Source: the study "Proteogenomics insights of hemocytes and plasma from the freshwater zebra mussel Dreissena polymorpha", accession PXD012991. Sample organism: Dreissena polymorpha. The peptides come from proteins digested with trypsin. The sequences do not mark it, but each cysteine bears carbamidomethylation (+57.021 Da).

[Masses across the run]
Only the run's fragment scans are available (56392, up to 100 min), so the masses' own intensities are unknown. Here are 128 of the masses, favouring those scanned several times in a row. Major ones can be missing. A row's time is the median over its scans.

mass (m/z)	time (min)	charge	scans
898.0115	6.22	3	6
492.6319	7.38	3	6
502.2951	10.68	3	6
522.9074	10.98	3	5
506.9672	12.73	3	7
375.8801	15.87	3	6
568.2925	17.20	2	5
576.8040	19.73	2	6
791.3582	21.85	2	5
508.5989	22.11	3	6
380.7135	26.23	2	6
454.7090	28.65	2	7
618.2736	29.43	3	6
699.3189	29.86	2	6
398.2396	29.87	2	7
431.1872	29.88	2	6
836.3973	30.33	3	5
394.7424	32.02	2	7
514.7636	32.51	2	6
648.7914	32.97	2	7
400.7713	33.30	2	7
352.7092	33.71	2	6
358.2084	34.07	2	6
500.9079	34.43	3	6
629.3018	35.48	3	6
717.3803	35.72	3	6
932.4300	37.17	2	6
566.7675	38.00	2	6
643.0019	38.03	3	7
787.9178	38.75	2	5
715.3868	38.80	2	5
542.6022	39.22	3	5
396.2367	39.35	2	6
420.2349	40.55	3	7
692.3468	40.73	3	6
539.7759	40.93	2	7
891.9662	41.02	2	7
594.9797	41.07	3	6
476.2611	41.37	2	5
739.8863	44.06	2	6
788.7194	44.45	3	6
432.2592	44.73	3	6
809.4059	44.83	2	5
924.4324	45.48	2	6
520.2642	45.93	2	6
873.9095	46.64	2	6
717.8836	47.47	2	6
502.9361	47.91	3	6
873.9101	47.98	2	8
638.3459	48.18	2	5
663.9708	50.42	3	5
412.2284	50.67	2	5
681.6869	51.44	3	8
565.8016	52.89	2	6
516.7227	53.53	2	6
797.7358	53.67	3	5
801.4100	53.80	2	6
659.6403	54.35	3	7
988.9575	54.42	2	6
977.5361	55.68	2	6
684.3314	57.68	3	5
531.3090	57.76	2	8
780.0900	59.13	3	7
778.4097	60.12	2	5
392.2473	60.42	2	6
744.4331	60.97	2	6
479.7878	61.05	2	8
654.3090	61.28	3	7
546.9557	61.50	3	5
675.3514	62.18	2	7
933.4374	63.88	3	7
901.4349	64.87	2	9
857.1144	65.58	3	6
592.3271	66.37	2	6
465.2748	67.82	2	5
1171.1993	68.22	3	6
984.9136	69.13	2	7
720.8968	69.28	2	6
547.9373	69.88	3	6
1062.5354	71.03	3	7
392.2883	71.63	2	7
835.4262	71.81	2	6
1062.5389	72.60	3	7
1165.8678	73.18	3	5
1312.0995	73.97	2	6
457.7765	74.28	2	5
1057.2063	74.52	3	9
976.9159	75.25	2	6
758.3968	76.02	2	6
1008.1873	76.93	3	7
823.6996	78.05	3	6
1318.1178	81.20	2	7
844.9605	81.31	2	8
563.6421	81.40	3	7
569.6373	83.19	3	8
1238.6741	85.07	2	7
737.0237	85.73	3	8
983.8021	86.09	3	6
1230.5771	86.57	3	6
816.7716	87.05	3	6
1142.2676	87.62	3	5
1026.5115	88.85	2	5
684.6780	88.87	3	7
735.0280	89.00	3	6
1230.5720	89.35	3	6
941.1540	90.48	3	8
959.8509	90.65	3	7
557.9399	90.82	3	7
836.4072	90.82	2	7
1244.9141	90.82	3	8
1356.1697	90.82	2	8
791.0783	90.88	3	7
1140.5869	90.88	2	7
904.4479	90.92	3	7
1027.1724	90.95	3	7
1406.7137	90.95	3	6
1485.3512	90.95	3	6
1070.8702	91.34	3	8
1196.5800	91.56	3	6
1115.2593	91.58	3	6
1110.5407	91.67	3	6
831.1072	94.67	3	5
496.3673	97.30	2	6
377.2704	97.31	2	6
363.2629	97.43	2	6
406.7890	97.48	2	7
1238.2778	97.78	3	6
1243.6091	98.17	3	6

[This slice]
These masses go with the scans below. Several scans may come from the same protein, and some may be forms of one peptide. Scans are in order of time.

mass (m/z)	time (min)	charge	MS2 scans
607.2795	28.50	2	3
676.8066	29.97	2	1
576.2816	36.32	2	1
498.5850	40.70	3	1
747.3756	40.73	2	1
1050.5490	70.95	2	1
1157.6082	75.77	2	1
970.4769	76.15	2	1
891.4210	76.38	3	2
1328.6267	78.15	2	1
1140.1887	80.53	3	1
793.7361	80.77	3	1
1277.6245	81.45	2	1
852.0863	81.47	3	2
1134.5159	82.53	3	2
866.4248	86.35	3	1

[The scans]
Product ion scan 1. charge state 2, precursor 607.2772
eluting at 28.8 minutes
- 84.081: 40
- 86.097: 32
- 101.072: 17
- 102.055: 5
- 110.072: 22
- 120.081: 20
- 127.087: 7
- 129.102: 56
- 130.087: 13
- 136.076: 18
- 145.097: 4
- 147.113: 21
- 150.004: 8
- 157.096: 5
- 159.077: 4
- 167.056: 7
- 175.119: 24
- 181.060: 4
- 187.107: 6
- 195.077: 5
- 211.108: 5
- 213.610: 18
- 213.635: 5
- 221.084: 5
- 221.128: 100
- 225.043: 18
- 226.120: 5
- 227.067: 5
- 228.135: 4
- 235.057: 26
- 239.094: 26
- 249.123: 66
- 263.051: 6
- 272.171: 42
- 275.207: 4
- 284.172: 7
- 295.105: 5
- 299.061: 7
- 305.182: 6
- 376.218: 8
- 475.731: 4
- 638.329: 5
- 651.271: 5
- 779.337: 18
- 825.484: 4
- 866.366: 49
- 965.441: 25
Identified fragments: 147.113: y1 +K; 305.182: y3 +SA; 376.218: y4 +A; 651.271: y6 +CD; 779.337: y8 +GA; 866.366: y9 +S; 965.441: y10 +V; 249.123: b2 +TF; 129.102: y1-H2O; 130.087: y1-NH3; 221.128: a2; 159.077: AS internal; 187.107: VS internal; 84.081: immonium K-NH3; 120.081: immonium F
First choice: TFVSGACDASAK
Match confidence: very high, 99%
From: Guanine nucleotide-binding protein subunit beta (DPMN_124226, A0A9D4GV91)

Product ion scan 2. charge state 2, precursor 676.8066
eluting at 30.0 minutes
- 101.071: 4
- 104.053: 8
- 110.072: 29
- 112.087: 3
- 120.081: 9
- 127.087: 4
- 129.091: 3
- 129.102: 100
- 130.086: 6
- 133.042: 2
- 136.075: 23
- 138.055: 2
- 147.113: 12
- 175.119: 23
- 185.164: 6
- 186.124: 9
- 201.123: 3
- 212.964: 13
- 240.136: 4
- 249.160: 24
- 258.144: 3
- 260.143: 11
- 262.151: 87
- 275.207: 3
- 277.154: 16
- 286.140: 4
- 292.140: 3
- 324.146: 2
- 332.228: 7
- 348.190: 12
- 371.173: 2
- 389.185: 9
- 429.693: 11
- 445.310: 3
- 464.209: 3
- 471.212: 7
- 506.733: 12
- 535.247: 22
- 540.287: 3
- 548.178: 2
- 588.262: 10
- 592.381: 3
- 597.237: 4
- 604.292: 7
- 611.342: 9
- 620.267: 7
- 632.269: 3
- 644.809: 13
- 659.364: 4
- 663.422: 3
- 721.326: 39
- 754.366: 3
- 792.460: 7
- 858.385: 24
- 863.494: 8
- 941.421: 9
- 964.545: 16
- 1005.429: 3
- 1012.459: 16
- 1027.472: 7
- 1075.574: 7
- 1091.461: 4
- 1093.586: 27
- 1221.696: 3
Identified fragments: 175.119: y1 +R; 262.151: y2 +S; 464.209: y4 +SD; 535.247: y5 +A; 721.326: y6 +W; 858.385: y7 +H; 429.693: y7²⁺; 1005.429: y8 +M[Oxidation]; 620.267: y10²⁺ +YA; 277.154: b2 +IY; 348.190: b3 +A; 1091.461: b9; 941.421: y8-CH4SO; 1012.459: y9-CH4SO; 588.262: y10-CH4SO²⁺; 754.366: b6-CH4SO; 249.160: a2; 644.809: parent-CH4SO²⁺; 324.146: HW internal; 104.053: immonium M; 110.072: immonium H; 112.087: immonium R-NH3; 136.075: immonium Y
First choice: IYAM[Oxidation]HWASDSR
Match confidence: very high, 99%
From: Guanine nucleotide-binding protein subunit beta (DPMN_124226, A0A9D4GV91)

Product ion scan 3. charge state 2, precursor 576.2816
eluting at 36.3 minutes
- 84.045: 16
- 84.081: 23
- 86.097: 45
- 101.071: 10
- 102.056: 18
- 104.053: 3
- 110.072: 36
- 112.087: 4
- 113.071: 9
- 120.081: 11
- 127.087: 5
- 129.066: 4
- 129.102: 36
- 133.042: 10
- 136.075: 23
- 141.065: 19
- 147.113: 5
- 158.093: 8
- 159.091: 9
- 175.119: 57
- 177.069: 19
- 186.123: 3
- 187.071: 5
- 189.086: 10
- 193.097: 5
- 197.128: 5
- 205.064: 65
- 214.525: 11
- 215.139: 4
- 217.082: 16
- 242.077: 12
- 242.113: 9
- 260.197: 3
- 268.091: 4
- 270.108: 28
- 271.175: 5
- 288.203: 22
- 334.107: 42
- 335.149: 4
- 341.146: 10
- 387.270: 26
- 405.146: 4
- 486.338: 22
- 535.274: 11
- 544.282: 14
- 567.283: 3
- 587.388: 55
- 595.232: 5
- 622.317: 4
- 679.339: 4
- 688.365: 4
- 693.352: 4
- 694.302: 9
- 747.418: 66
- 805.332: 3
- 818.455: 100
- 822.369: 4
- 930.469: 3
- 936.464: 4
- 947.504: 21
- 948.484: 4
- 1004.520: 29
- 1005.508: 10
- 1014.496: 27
Identified fragments: 175.119: y1 +R; 288.203: y2 +L; 387.270: y3 +V; 486.338: y4 +V; 587.388: y5 +T; 747.418: y6 +C; 818.455: y7 +A; 947.504: y8 +E; 1004.520: y9 +G; 205.064: b2 +M[Oxidation]G; 334.107: b3 +E; 405.146: b4 +A; 158.093: y1-NH3; 271.175: y2-NH3; 930.469: y8-NH3; 141.065: b2-CH4SO; 270.108: b3-CH4SO; 341.146: b4-CH4SO; 177.069: a2; 544.282: parent-CH4SO²⁺; 187.071: GE internal; 84.045: immonium E-H2O; 86.097: immonium L/I; 102.056: immonium E; 104.053: immonium M; 112.087: immonium R-NH3; 133.042: immonium C(cam)
First choice: M[Oxidation]GEACTVVLR
Match confidence: very high, 99%
From: CCT-beta (DPMN_052626, A0A9D4CLM0)

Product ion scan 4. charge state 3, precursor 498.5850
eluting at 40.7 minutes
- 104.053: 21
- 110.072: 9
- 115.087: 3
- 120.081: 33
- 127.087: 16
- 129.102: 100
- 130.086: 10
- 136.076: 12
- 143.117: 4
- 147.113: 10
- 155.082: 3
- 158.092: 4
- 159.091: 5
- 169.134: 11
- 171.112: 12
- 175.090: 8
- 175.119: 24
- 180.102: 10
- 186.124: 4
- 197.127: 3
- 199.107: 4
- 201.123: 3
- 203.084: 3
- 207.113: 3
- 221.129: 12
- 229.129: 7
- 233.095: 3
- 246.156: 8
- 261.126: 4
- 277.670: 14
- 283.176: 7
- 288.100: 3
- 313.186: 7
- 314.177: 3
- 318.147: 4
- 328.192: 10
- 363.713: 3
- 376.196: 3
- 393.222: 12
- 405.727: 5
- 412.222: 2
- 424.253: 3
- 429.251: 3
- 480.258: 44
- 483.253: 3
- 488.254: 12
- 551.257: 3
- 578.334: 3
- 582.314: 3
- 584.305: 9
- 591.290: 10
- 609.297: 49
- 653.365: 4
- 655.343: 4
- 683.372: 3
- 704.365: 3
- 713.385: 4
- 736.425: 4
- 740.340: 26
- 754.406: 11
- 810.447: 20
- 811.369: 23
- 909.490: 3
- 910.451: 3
Identified fragments: 175.119: y1 +R; 246.156: y2 +A; 393.222: y3 +F; 480.258: y4 +S; 609.297: y5 +E; 740.340: y6 +M; 811.369: y7 +A; 910.451: y8 +V; 199.107: b2 +TP; 584.305: b6; 683.372: b7 +V; 754.406: b8 +A; 551.257: b11²⁺ +MES; 158.092: y1-NH3; 229.129: y2-NH3; 376.196: y3-NH3; 591.290: y5-H2O; 171.112: a2; 127.087: PG-CO internal; 155.082: PG internal; 175.090: AM-CO internal; 186.124: GK internal; 203.084: AM internal; 283.176: PGK internal; 483.253: PGKEA internal; 104.053: immonium M; 120.081: immonium F
First choice: TPGKEAVAMESFAR
Match confidence: very high, 99%
From: CCT-beta (DPMN_052626, A0A9D4CLM0)

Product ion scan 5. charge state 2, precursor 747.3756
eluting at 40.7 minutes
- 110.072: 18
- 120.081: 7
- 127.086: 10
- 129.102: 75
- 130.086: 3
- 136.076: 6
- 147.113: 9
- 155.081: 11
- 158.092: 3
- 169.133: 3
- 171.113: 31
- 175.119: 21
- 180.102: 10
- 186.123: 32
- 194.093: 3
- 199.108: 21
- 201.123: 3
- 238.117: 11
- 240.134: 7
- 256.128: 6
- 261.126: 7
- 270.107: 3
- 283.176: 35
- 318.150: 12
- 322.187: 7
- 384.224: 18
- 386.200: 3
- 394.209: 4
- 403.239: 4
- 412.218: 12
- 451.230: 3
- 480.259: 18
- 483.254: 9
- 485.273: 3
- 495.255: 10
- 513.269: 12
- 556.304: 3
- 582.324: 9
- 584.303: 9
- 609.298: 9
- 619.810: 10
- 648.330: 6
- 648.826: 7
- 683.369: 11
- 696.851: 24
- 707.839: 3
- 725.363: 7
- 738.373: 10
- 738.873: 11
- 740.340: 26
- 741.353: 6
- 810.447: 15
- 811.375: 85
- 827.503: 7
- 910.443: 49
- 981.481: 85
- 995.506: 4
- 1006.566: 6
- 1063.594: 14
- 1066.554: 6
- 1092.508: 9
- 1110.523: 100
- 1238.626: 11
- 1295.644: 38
Same neutral mass as scan 4, at another charge and at about the same time. The peaks in common include that scan's b6, b7, y1, y4, y5, y6, y7 and y8.
Identified fragments: 175.119: y1 +R; 480.259: y4 +SFA; 609.298: y5 +E; 740.340: y6 +M; 811.375: y7 +A; 910.443: y8 +V; 981.481: y9 +A; 1110.523: y10 +E; 1238.626: y11 +K; 619.810: y11²⁺; 1295.644: y12 +G; 648.330: y12²⁺; 696.851: y13²⁺ +P; 199.108: b2 +TP; 256.128: b3 +G; 384.224: b4 +K; 513.269: b5 +E; 584.303: b6 +A; 683.369: b7 +V; 158.092: y1-NH3; 1092.508: y10-H2O; 238.117: b3-H2O; 495.255: b5-H2O; 171.113: a2; 485.273: a5; 738.373: parent-H2O²⁺; 127.086: PG-CO internal; 155.081: PG internal; 186.123: GK internal; 283.176: PGK internal; 386.200: GKEA internal; 412.218: PGKE internal; 483.254: PGKEA internal; 582.324: PGKEAV internal; 120.081: immonium F; 648.826: y12²⁺ iso1; 738.873: parent-H2O²⁺ iso1
First choice: TPGKEAVAMESFAR
Match confidence: very high, 99%
From: CCT-beta (DPMN_052626, A0A9D4CLM0)

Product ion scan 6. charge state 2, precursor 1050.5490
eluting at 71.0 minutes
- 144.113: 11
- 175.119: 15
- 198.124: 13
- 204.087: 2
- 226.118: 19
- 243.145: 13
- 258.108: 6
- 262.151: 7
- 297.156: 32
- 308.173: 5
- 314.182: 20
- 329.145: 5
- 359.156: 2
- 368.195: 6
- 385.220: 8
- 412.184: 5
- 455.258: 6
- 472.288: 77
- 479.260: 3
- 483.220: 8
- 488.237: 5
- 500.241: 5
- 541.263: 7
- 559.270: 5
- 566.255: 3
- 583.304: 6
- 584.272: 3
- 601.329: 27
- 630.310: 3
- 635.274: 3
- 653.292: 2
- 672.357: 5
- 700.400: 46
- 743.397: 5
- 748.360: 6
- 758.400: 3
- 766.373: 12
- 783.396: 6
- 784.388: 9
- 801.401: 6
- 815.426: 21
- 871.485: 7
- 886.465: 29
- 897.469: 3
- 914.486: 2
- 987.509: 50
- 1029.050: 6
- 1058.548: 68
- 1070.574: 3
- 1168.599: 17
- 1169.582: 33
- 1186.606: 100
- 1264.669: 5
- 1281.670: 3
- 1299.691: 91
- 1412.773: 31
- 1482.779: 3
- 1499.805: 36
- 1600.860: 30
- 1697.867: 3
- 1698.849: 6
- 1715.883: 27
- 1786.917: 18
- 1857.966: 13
Identified fragments: 175.119: y1 +R; 262.151: y2 +S; 472.288: y4 +PL; 601.329: y5 +E; 700.400: y6 +V; 815.426: y7 +D; 886.465: y8 +A; 987.509: y9 +T; 1058.548: y10 +A; 1186.606: y11 +Q; 1299.691: y12 +I; 1412.773: y13 +L; 1499.805: y14 +S; 1600.860: y15 +T; 1715.883: y16 +D; 1786.917: y17 +A; 1857.966: y18 +A; 243.145: b2 +K[Carbamyl]A; 314.182: b3 +A; 385.220: b4 +A; 500.241: b5 +D; 914.486: b9; 455.258: y4-NH3; 1168.599: y11-H2O; 1169.582: y11-NH3; 1281.670: y12-H2O; 1482.779: y14-NH3; 1697.867: y16-H2O; 1698.849: y16-NH3; 226.118: b2-NH3; 297.156: b3-NH3; 368.195: b4-NH3; 483.220: b5-NH3; 584.272: b6-NH3; 783.396: b8-H2O; 784.388: b8-NH3; 897.469: b9-NH3; 144.113: a1; 258.108: AAD internal; 329.145: AAAD internal; 359.156: AADT internal
First choice: K[Carbamyl]AAADTSLIQATADVEPLSR
Match confidence: moderate, 80%
Next best: [Carbamyl]-KAAADTSLIQATADVEPLSR (very low, 10%)
The site of the modification is ambiguous.
From: Guanine nucleotide-binding protein subunit beta (DPMN_124226, A0A9D4GV91)

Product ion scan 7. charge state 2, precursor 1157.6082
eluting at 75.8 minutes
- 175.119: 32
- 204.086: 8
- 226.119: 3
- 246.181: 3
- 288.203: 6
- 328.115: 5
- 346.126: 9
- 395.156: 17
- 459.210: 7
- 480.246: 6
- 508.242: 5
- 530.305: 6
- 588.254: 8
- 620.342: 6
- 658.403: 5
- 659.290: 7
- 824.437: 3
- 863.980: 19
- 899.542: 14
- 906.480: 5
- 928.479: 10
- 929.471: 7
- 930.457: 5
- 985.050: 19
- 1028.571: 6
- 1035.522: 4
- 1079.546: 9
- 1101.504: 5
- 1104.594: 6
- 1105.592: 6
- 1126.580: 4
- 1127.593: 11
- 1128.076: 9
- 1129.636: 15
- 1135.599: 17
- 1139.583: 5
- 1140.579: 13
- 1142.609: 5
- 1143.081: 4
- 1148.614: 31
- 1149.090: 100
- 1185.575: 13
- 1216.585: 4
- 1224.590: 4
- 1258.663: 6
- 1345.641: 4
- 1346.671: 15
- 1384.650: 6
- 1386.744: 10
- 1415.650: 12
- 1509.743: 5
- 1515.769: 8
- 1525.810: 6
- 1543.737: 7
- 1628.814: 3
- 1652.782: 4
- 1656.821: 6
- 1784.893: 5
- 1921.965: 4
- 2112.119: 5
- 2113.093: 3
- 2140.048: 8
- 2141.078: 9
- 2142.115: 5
Identified fragments: 175.119: y1 +R; 288.203: y2 +I; 530.305: y4 +NQ; 658.403: y5 +K; 899.542: y7 +QL; 1028.571: y8 +E; 1129.636: y9 +T; 1258.663: y10 +E; 1386.744: y11 +Q; 863.980: y14²⁺ +ALR; 985.050: y16²⁺ +LE; 346.126: b3 +[Acetyl]-SSE; 459.210: b4 +L; 588.254: b5 +E; 659.290: b6 +A; 928.479: b8 +LR; 1185.575: b10 +QE; 1415.650: b12 +TE; 1543.737: b13 +Q; 1656.821: b14 +L; 1784.893: b15 +K; 2140.048: b18 +NQI; 1525.810: y12-NH3; 328.115: b3-H2O; 1628.814: a14; 1148.614: parent-H2O²⁺; 1149.090: parent-NH3²⁺
First choice: [Acetyl]-SSELEALRQETEQLKNQIR
Match confidence: very high, 99%
From: Guanine nucleotide-binding protein subunit beta (DPMN_124226, A0A9D4GV91)

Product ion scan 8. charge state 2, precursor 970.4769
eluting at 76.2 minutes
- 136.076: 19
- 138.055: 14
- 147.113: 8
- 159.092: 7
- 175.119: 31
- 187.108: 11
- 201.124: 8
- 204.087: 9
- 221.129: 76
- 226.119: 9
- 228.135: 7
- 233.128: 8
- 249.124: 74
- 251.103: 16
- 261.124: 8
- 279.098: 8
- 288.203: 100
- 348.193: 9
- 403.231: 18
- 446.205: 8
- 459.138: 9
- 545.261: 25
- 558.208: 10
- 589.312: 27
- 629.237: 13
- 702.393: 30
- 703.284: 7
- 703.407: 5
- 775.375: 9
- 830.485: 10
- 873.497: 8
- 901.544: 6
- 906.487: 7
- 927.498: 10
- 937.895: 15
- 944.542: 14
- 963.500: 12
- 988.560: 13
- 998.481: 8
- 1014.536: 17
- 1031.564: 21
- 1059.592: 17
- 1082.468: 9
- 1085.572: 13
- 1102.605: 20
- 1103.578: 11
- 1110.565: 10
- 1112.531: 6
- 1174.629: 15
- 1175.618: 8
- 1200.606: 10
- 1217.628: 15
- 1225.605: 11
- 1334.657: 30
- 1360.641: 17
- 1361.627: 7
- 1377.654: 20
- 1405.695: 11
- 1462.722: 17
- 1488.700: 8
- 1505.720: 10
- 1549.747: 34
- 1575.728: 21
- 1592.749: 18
Relative to scan 1, this peptide measures about 726.40 Da heavier. The peaks in common include scan 1's b2. Shifted by that mass: that scan's y1 to 873.497 (y6 here), y3 to 1031.564 (y8 here), y4 to 1102.605 (y9 here), y6 to 1377.654 (y11 here), y8 to 1505.720 (y13 here).
Identified fragments: 175.119: y1 +R; 288.203: y2 +I; 403.231: y3 +D; 589.312: y4 +W; 702.393: y5 +L; 873.497: y6 +K[Carbamyl]; 944.542: y7 +A; 1031.564: y8 +S; 1102.605: y9 +A; 1217.628: y10 +D; 1377.654: y11 +C; 1505.720: y13 +GA; 1592.749: y14 +S; 249.124: b2 +TF; 348.193: b3 +V; 927.498: y7-NH3; 1014.536: y8-NH3; 1085.572: y9-NH3; 1200.606: y10-NH3; 1360.641: y11-NH3; 1488.700: y13-NH3; 1575.728: y14-NH3; 221.129: a2; 187.108: VS internal; 159.092: immonium W
First choice: TFVSGACDASAK[Carbamyl]LWDIR
Match confidence: high, 90%
From: Guanine nucleotide-binding protein subunit beta (DPMN_124226, A0A9D4GV91)

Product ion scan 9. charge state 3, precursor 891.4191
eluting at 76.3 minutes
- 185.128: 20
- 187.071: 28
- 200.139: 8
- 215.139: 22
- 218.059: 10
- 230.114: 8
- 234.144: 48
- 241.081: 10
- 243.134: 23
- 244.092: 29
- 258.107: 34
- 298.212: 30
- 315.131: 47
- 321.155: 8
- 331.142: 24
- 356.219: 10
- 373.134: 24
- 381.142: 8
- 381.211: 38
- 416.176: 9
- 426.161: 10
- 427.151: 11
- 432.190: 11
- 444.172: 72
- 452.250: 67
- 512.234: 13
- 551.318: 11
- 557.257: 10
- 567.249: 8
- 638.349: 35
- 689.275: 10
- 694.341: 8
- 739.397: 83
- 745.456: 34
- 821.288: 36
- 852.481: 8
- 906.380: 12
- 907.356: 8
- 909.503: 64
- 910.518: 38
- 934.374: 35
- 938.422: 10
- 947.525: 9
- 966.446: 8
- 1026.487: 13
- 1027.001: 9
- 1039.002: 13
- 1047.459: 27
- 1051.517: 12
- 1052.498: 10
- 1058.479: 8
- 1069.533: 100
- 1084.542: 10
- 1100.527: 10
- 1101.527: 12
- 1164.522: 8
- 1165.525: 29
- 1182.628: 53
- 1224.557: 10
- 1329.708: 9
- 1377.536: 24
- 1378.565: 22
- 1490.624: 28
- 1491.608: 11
Identified fragments: 234.144: y2 +SK; 381.211: y3 +F; 452.250: y4 +A; 551.318: y5 +V; 638.349: y6 +S; 739.397: y7 +T; 852.481: y8 +I; 909.503: y9 +G; 1069.533: y10 +C; 1182.628: y11 +I; 187.071: b2 +AD; 315.131: b3 +Q; 444.172: b4 +E; 557.257: b5 +I; 1377.536: b12; 689.275: b12²⁺; 1490.624: b13 +I; 1051.517: y10-H2O; 1052.498: y10-NH3; 426.161: b4-H2O; 907.356: b8-NH3; 416.176: a4; 215.139: IT internal; 218.059: CG internal; 230.114: QE-CO internal; 243.134: EI internal; 244.092: DQ internal; 258.107: QE internal; 331.142: ICG internal; 373.134: DQE internal; 432.190: CGIT internal
First choice: ADQEIGM[Oxidation]YSHDNIICGITSVAFSK
Match confidence: very high, 99%
From: Guanine nucleotide-binding protein subunit beta (DPMN_124226, A0A9D4GV91)

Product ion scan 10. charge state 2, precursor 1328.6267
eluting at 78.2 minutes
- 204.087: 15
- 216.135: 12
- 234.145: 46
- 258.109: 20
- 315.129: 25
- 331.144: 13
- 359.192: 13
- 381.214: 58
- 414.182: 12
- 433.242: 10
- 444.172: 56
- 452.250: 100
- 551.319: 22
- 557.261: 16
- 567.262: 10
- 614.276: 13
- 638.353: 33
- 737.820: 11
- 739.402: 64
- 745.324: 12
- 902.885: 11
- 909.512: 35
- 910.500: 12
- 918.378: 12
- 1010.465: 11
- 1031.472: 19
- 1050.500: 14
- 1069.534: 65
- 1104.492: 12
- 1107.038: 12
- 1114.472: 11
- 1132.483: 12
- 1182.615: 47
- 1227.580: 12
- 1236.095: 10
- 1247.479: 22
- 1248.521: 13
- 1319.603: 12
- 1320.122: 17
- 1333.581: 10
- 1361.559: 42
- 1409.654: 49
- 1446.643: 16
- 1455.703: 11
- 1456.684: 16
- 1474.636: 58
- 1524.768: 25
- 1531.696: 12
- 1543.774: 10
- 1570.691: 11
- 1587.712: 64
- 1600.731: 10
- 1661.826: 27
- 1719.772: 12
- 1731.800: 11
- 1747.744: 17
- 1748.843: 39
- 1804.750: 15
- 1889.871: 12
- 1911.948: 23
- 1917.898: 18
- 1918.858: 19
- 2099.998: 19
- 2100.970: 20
Against scan 9, this peptide measures about 16.00 Da lighter. Shared peaks include that scan's y3, y4, y5, y6, y7, y9, y10 and y11. Moved by the same mass: scan 9's b12 to 1361.559, b13 to 1474.636.
Identified fragments: 234.145: y2 +SK; 381.214: y3 +F; 452.250: y4 +A; 551.319: y5 +V; 638.353: y6 +S; 739.402: y7 +T; 909.512: y9 +GI; 1069.534: y10 +C; 1182.615: y11 +I; 1524.768: y14 +DNI; 1661.826: y15 +H; 1748.843: y16 +S; 1911.948: y17 +Y; 2099.998: y19 +GM; 1050.500: y19²⁺; 1107.038: y20²⁺ +I; 315.129: b3 +ADQ; 444.172: b4 +E; 557.261: b5 +I; 614.276: b6 +G; 745.324: b7 +M; 1132.483: b10 +YSH; 1247.479: b11 +D; 1361.559: b12 +N; 1474.636: b13 +I; 737.820: b13²⁺; 1587.712: b14 +I; 1747.744: b15 +C; 1804.750: b16 +G; 902.885: b16²⁺; 216.135: y2-H2O; 1114.472: b10-H2O; 1570.691: b14-NH3; 1319.603: parent-H2O²⁺; 1320.122: parent-NH3²⁺; 258.109: QE internal; 331.144: ICG internal; 359.192: GITS internal
First choice: ADQEIGMYSHDNIICGITSVAFSK
Match confidence: very high, 99%
From: Guanine nucleotide-binding protein subunit beta (DPMN_124226, A0A9D4GV91)

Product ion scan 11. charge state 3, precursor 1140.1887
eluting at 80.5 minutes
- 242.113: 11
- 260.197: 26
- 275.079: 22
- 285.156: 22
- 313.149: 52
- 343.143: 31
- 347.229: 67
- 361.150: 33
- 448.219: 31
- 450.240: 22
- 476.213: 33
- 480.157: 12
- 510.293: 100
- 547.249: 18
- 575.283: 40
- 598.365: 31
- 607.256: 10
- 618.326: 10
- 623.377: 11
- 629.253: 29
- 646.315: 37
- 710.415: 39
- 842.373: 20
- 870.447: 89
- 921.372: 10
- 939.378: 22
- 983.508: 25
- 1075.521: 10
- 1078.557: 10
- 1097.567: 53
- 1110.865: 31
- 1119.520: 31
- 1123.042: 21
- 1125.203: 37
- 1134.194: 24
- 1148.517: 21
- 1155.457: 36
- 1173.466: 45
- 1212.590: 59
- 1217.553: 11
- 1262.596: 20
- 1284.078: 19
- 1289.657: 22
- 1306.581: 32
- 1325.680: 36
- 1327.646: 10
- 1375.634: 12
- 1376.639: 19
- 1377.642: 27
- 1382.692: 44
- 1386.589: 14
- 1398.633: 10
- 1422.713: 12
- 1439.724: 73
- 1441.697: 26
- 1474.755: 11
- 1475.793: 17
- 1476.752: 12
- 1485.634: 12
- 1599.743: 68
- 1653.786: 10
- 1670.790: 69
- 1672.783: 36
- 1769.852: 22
Identified fragments: 260.197: y2 +LK; 347.229: y3 +S; 510.293: y4 +Y; 623.377: y5 +I; 710.415: y6 +S; 870.447: y7 +C; 983.508: y8 +I; 1097.567: y9 +N; 1212.590: y10 +D; 1325.680: y11 +L; 1382.692: y12 +G; 1439.724: y13 +G; 1599.743: y14 +C; 1670.790: y15 +A; 1769.852: y16 +V; 1123.042: y21²⁺; 361.150: b3 +SSW; 607.256: b5 +VM[Oxidation]; 939.378: b8 +TCA; 1173.466: b10 +YA; 1485.634: b14; 1422.713: y13-NH3; 1653.786: y15-NH3; 343.143: b3-H2O; 921.372: b8-H2O; 1155.457: b10-H2O; 242.113: PSG internal; 275.079: CGG internal; 313.149: APSG internal; 476.213: PSGAY internal; 480.157: M[Oxidation]TCA internal; 575.283: PSGAYV internal
First choice: SSWVM[Oxidation]TCAYAPSGAYVACGGLDNICSIYSLK as its M+1 isotope
Match confidence: very high, 99%
From: Guanine nucleotide-binding protein subunit beta (DPMN_124226, A0A9D4GV91)

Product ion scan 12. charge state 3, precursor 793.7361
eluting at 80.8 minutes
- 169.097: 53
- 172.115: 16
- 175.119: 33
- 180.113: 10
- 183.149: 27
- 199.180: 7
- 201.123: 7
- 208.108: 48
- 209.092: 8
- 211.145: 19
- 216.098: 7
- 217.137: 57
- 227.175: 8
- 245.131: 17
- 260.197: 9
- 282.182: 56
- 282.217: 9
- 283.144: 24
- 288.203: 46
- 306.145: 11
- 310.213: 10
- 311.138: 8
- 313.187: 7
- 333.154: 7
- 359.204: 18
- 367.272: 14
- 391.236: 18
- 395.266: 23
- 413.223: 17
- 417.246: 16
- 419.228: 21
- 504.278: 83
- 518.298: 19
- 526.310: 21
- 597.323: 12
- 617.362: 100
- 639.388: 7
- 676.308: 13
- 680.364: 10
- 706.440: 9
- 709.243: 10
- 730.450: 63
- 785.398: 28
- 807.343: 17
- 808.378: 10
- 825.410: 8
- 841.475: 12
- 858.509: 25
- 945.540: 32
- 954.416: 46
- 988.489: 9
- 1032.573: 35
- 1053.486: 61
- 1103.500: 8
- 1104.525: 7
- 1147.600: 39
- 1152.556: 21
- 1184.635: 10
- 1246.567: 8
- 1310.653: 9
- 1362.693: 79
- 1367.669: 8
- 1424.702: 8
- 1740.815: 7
Identified fragments: 175.119: y1 +R; 288.203: y2 +L; 417.246: y3 +E; 504.278: y4 +S; 617.362: y5 +I; 730.450: y6 +L; 858.509: y7 +Q; 945.540: y8 +S; 1032.573: y9 +S; 1147.600: y10 +D; 1310.653: y11 +Y; 1367.669: y12 +G; 1424.702: y13 +G; 1740.815: y16 +SDN; 245.131: b2 +MI; 413.223: b4 +PA; 526.310: b5 +I; 639.388: b6 +I; 841.475: y7-NH3; 217.137: a2; 169.097: PA internal; 183.149: IP-CO internal; 199.180: II-CO internal; 201.123: IS internal; 211.145: IP internal; 216.098: SQ internal; 227.175: II internal; 282.182: IPA internal; 395.266: IPAI internal; 597.323: PAIISD internal
First choice: MIPAIISDNGGYDSSQLISELR
Match confidence: very high, 99%
From: CCT-beta (DPMN_052626, A0A9D4CLM0)
Further peaks fit a co-eluting peptide: QPPLVVFMAMDSPR, 2+, precursor 794.41. Ions: 359.204: y3; 676.308: y6; 954.416: y8; 1053.486: y9; 1152.556: y10; 1362.693: y12

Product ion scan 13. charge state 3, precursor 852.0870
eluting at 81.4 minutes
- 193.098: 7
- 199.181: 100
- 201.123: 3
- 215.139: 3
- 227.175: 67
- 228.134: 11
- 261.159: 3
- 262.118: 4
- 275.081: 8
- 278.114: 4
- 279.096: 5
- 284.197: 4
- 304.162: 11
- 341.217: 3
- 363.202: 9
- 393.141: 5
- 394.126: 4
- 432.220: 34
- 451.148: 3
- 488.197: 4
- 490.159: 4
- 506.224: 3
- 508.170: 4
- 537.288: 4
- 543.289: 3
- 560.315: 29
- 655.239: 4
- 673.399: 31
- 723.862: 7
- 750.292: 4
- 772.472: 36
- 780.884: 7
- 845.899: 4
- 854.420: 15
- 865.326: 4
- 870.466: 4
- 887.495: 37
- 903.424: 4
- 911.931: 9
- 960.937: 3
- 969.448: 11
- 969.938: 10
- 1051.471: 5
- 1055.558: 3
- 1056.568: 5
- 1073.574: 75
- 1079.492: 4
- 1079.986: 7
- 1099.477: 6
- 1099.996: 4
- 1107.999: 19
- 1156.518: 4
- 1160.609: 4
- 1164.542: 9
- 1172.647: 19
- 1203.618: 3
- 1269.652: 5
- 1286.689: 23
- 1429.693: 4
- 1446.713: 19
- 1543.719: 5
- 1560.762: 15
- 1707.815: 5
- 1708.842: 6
Identified fragments: 304.162: y2 +ER; 432.220: y3 +Q; 560.315: y4 +K; 673.399: y5 +L; 772.472: y6 +V; 887.495: y7 +D; 1073.574: y8 +W; 537.288: y8²⁺; 1172.647: y9 +V; 1286.689: y10 +N; 1446.713: y11 +C; 723.862: y11²⁺; 1560.762: y12 +N; 780.884: y12²⁺; 1707.815: y13 +F; 854.420: y13²⁺; 911.931: y14²⁺ +D; 969.448: y15²⁺ +D; 1079.492: y17²⁺ +GY; 1107.999: y18²⁺ +G; 1164.542: y19²⁺ +L; 227.175: b2 +LL; 543.289: y4-NH3; 870.466: y7-NH3; 1055.558: y8-H2O; 1269.652: y10-NH3; 1429.693: y11-NH3; 845.899: y13-NH3²⁺; 903.424: y14-NH3²⁺; 960.937: y15-NH3²⁺; 1099.477: y18-NH3²⁺; 199.181: a2; 228.134: LGG internal; 262.118: FN internal; 275.081: NC internal; 278.114: GGY internal; 279.096: YD internal; 284.197: LLG internal; 341.217: LLGG internal; 393.141: GGYD internal; 394.126: YDD internal; 451.148: GYDD internal; 1079.986: y17²⁺ iso1
First choice: LLLGGYDDFNCNVWDVLKQER
Match confidence: very high, 99%
From: Guanine nucleotide-binding protein subunit beta (DPMN_124226, A0A9D4GV91)

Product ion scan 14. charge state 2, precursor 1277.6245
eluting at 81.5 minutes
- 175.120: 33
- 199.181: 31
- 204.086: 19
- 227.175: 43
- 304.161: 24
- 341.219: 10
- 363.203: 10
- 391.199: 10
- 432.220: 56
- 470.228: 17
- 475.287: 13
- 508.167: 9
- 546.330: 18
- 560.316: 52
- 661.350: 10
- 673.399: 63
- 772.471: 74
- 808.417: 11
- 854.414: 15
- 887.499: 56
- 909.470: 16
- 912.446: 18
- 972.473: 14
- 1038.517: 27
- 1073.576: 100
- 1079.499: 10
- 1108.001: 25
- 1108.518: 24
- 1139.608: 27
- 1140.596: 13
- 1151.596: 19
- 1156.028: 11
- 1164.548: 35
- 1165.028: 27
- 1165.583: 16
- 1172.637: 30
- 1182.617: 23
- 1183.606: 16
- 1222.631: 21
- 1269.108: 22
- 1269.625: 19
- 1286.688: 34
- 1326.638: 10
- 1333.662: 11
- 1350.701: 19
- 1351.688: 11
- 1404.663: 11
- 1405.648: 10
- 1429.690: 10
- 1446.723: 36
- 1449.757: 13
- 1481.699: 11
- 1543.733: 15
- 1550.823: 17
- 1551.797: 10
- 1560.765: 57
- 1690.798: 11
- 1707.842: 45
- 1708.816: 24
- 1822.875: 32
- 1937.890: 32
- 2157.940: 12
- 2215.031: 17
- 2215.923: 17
The same neutral mass as scan 13, at another charge and at about the same time. Shared peaks include that scan's y10, y11, y12, y13, y13²⁺, y17²⁺, y18²⁺ and y19²⁺.
Identified fragments: 175.120: y1 +R; 304.161: y2 +E; 432.220: y3 +Q; 560.316: y4 +K; 673.399: y5 +L; 772.471: y6 +V; 887.499: y7 +D; 1073.576: y8 +W; 1172.637: y9 +V; 1286.688: y10 +N; 1446.723: y11 +C; 1560.765: y12 +N; 1707.842: y13 +F; 854.414: y13²⁺; 1822.875: y14 +D; 1937.890: y15 +D; 2157.940: y17 +GY; 1079.499: y17²⁺; 2215.031: y18 +G; 1108.001: y18²⁺; 1164.548: y19²⁺ +L; 227.175: b2 +LL; 1108.518: b10; 1481.699: b13 +CNV; 1429.690: y11-NH3; 1543.733: y12-NH3; 1690.798: y13-NH3; 1156.028: y19-NH3²⁺; 199.181: a2; 1269.108: parent-NH3²⁺; 341.219: LLGG internal; 391.199: LGGY internal
First choice: LLLGGYDDFNCNVWDVLKQER
Match confidence: very high, 99%
From: Guanine nucleotide-binding protein subunit beta (DPMN_124226, A0A9D4GV91)

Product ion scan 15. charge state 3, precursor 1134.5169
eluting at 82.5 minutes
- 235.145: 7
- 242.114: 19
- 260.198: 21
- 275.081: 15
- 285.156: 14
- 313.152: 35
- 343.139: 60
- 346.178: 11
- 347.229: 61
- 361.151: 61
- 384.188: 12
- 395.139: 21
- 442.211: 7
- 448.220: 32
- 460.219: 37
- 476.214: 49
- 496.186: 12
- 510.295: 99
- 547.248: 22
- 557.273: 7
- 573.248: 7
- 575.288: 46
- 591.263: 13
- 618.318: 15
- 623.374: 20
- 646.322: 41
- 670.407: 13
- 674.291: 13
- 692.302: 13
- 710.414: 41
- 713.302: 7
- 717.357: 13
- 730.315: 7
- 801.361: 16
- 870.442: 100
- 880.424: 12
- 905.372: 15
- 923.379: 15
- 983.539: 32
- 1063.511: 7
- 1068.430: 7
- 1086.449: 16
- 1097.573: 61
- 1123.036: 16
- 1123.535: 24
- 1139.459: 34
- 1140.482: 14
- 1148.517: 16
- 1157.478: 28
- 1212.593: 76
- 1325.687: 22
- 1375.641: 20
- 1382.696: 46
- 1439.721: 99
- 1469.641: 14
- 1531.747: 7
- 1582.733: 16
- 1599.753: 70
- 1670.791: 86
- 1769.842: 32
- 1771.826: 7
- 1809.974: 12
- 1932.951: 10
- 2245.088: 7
Identified fragments: 260.198: y2 +LK; 347.229: y3 +S; 510.295: y4 +Y; 623.374: y5 +I; 710.414: y6 +S; 870.442: y7 +C; 983.539: y8 +I; 1097.573: y9 +N; 1212.593: y10 +D; 1325.687: y11 +L; 1382.696: y12 +G; 1439.721: y13 +G; 1599.753: y14 +C; 1670.791: y15 +A; 1769.842: y16 +V; 1932.951: y17 +Y; 2245.088: y21; 1123.036: y21²⁺; 361.151: b3 +SSW; 460.219: b4 +V; 591.263: b5 +M; 692.302: b6 +T; 923.379: b8 +CA; 1086.449: b9 +Y; 1157.478: b10 +A; 1469.641: b14; 1582.733: y14-NH3; 343.139: b3-H2O; 442.211: b4-H2O; 573.248: b5-H2O; 674.291: b6-H2O; 905.372: b8-H2O; 1068.430: b9-H2O; 1139.459: b10-H2O; 242.114: PSG internal; 275.081: CGG internal; 313.152: APSG internal; 395.139: CAY internal; 476.214: PSGAY internal; 496.186: TCAY internal; 575.288: PSGAYV internal; 1123.535: y21²⁺ iso1
First choice: SSWVMTCAYAPSGAYVACGGLDNICSIYSLK
Match confidence: very high, 99%
From: Guanine nucleotide-binding protein subunit beta (DPMN_124226, A0A9D4GV91)

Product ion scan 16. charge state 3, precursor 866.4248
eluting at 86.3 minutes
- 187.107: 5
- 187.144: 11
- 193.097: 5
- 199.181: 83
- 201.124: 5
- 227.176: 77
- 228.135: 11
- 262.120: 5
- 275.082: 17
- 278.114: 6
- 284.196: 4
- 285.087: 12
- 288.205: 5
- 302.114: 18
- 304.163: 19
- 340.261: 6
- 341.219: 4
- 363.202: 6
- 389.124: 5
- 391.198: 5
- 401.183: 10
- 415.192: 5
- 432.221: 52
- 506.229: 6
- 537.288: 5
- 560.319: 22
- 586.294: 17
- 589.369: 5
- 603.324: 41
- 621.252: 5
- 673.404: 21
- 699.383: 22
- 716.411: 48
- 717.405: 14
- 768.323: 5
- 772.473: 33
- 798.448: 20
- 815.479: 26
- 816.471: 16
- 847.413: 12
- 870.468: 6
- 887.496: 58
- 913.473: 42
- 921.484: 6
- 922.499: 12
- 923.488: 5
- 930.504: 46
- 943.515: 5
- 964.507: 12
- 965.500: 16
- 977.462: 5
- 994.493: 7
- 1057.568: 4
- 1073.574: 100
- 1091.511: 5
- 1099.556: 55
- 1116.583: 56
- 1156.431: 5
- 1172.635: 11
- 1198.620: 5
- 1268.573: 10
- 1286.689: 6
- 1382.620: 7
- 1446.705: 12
Identified fragments: none
First choice: not identified

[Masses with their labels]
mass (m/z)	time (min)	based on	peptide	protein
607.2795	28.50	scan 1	TFVSGACDASAK	Guanine nucleotide-binding protein subunit beta (A0A9D4GV91)
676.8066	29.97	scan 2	IYAM[Oxidation]HWASDSR	Guanine nucleotide-binding protein subunit beta (A0A9D4GV91)
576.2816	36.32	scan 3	M[Oxidation]GEACTVVLR	CCT-beta (A0A9D4CLM0)
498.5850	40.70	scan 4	TPGKEAVAMESFAR	CCT-beta (A0A9D4CLM0)
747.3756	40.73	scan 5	TPGKEAVAMESFAR	CCT-beta (A0A9D4CLM0)
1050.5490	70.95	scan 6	K[Carbamyl]AAADTSLIQATADVEPLSR (site uncertain)	Guanine nucleotide-binding protein subunit beta (A0A9D4GV91)
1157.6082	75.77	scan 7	[Acetyl]-SSELEALRQETEQLKNQIR	Guanine nucleotide-binding protein subunit beta (A0A9D4GV91)
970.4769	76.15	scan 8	TFVSGACDASAK[Carbamyl]LWDIR	Guanine nucleotide-binding protein subunit beta (A0A9D4GV91)
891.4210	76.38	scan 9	ADQEIGM[Oxidation]YSHDNIICGITSVAFSK	Guanine nucleotide-binding protein subunit beta (A0A9D4GV91)
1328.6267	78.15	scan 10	ADQEIGMYSHDNIICGITSVAFSK	Guanine nucleotide-binding protein subunit beta (A0A9D4GV91)
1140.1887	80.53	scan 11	SSWVM[Oxidation]TCAYAPSGAYVACGGLDNICSIYSLK as its M+1 isotope	Guanine nucleotide-binding protein subunit beta (A0A9D4GV91)
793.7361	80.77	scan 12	MIPAIISDNGGYDSSQLISELR	CCT-beta (A0A9D4CLM0)
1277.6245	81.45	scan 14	LLLGGYDDFNCNVWDVLKQER	Guanine nucleotide-binding protein subunit beta (A0A9D4GV91)
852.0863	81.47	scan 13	LLLGGYDDFNCNVWDVLKQER	Guanine nucleotide-binding protein subunit beta (A0A9D4GV91)
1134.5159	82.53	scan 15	SSWVMTCAYAPSGAYVACGGLDNICSIYSLK	Guanine nucleotide-binding protein subunit beta (A0A9D4GV91)
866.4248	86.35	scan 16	no label	-

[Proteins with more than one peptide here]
- Scans 1, 2, 6, 7, 8, 9, 10, 11, 13, 14 and 15: 8 peptides of Guanine nucleotide-binding protein subunit beta (DPMN_124226, A0A9D4GV91). These scans cover residues 2-20, 24-43, 59-69, 98-128, 199-215, 258-281 and 285-305 of its 341 residues.
- Scans 3, 4, 5 and 12: 3 peptides of CCT-beta (DPMN_052626, A0A9D4CLM0). These scans cover residues 292-301, 353-366 and 370-391 of its 460 residues.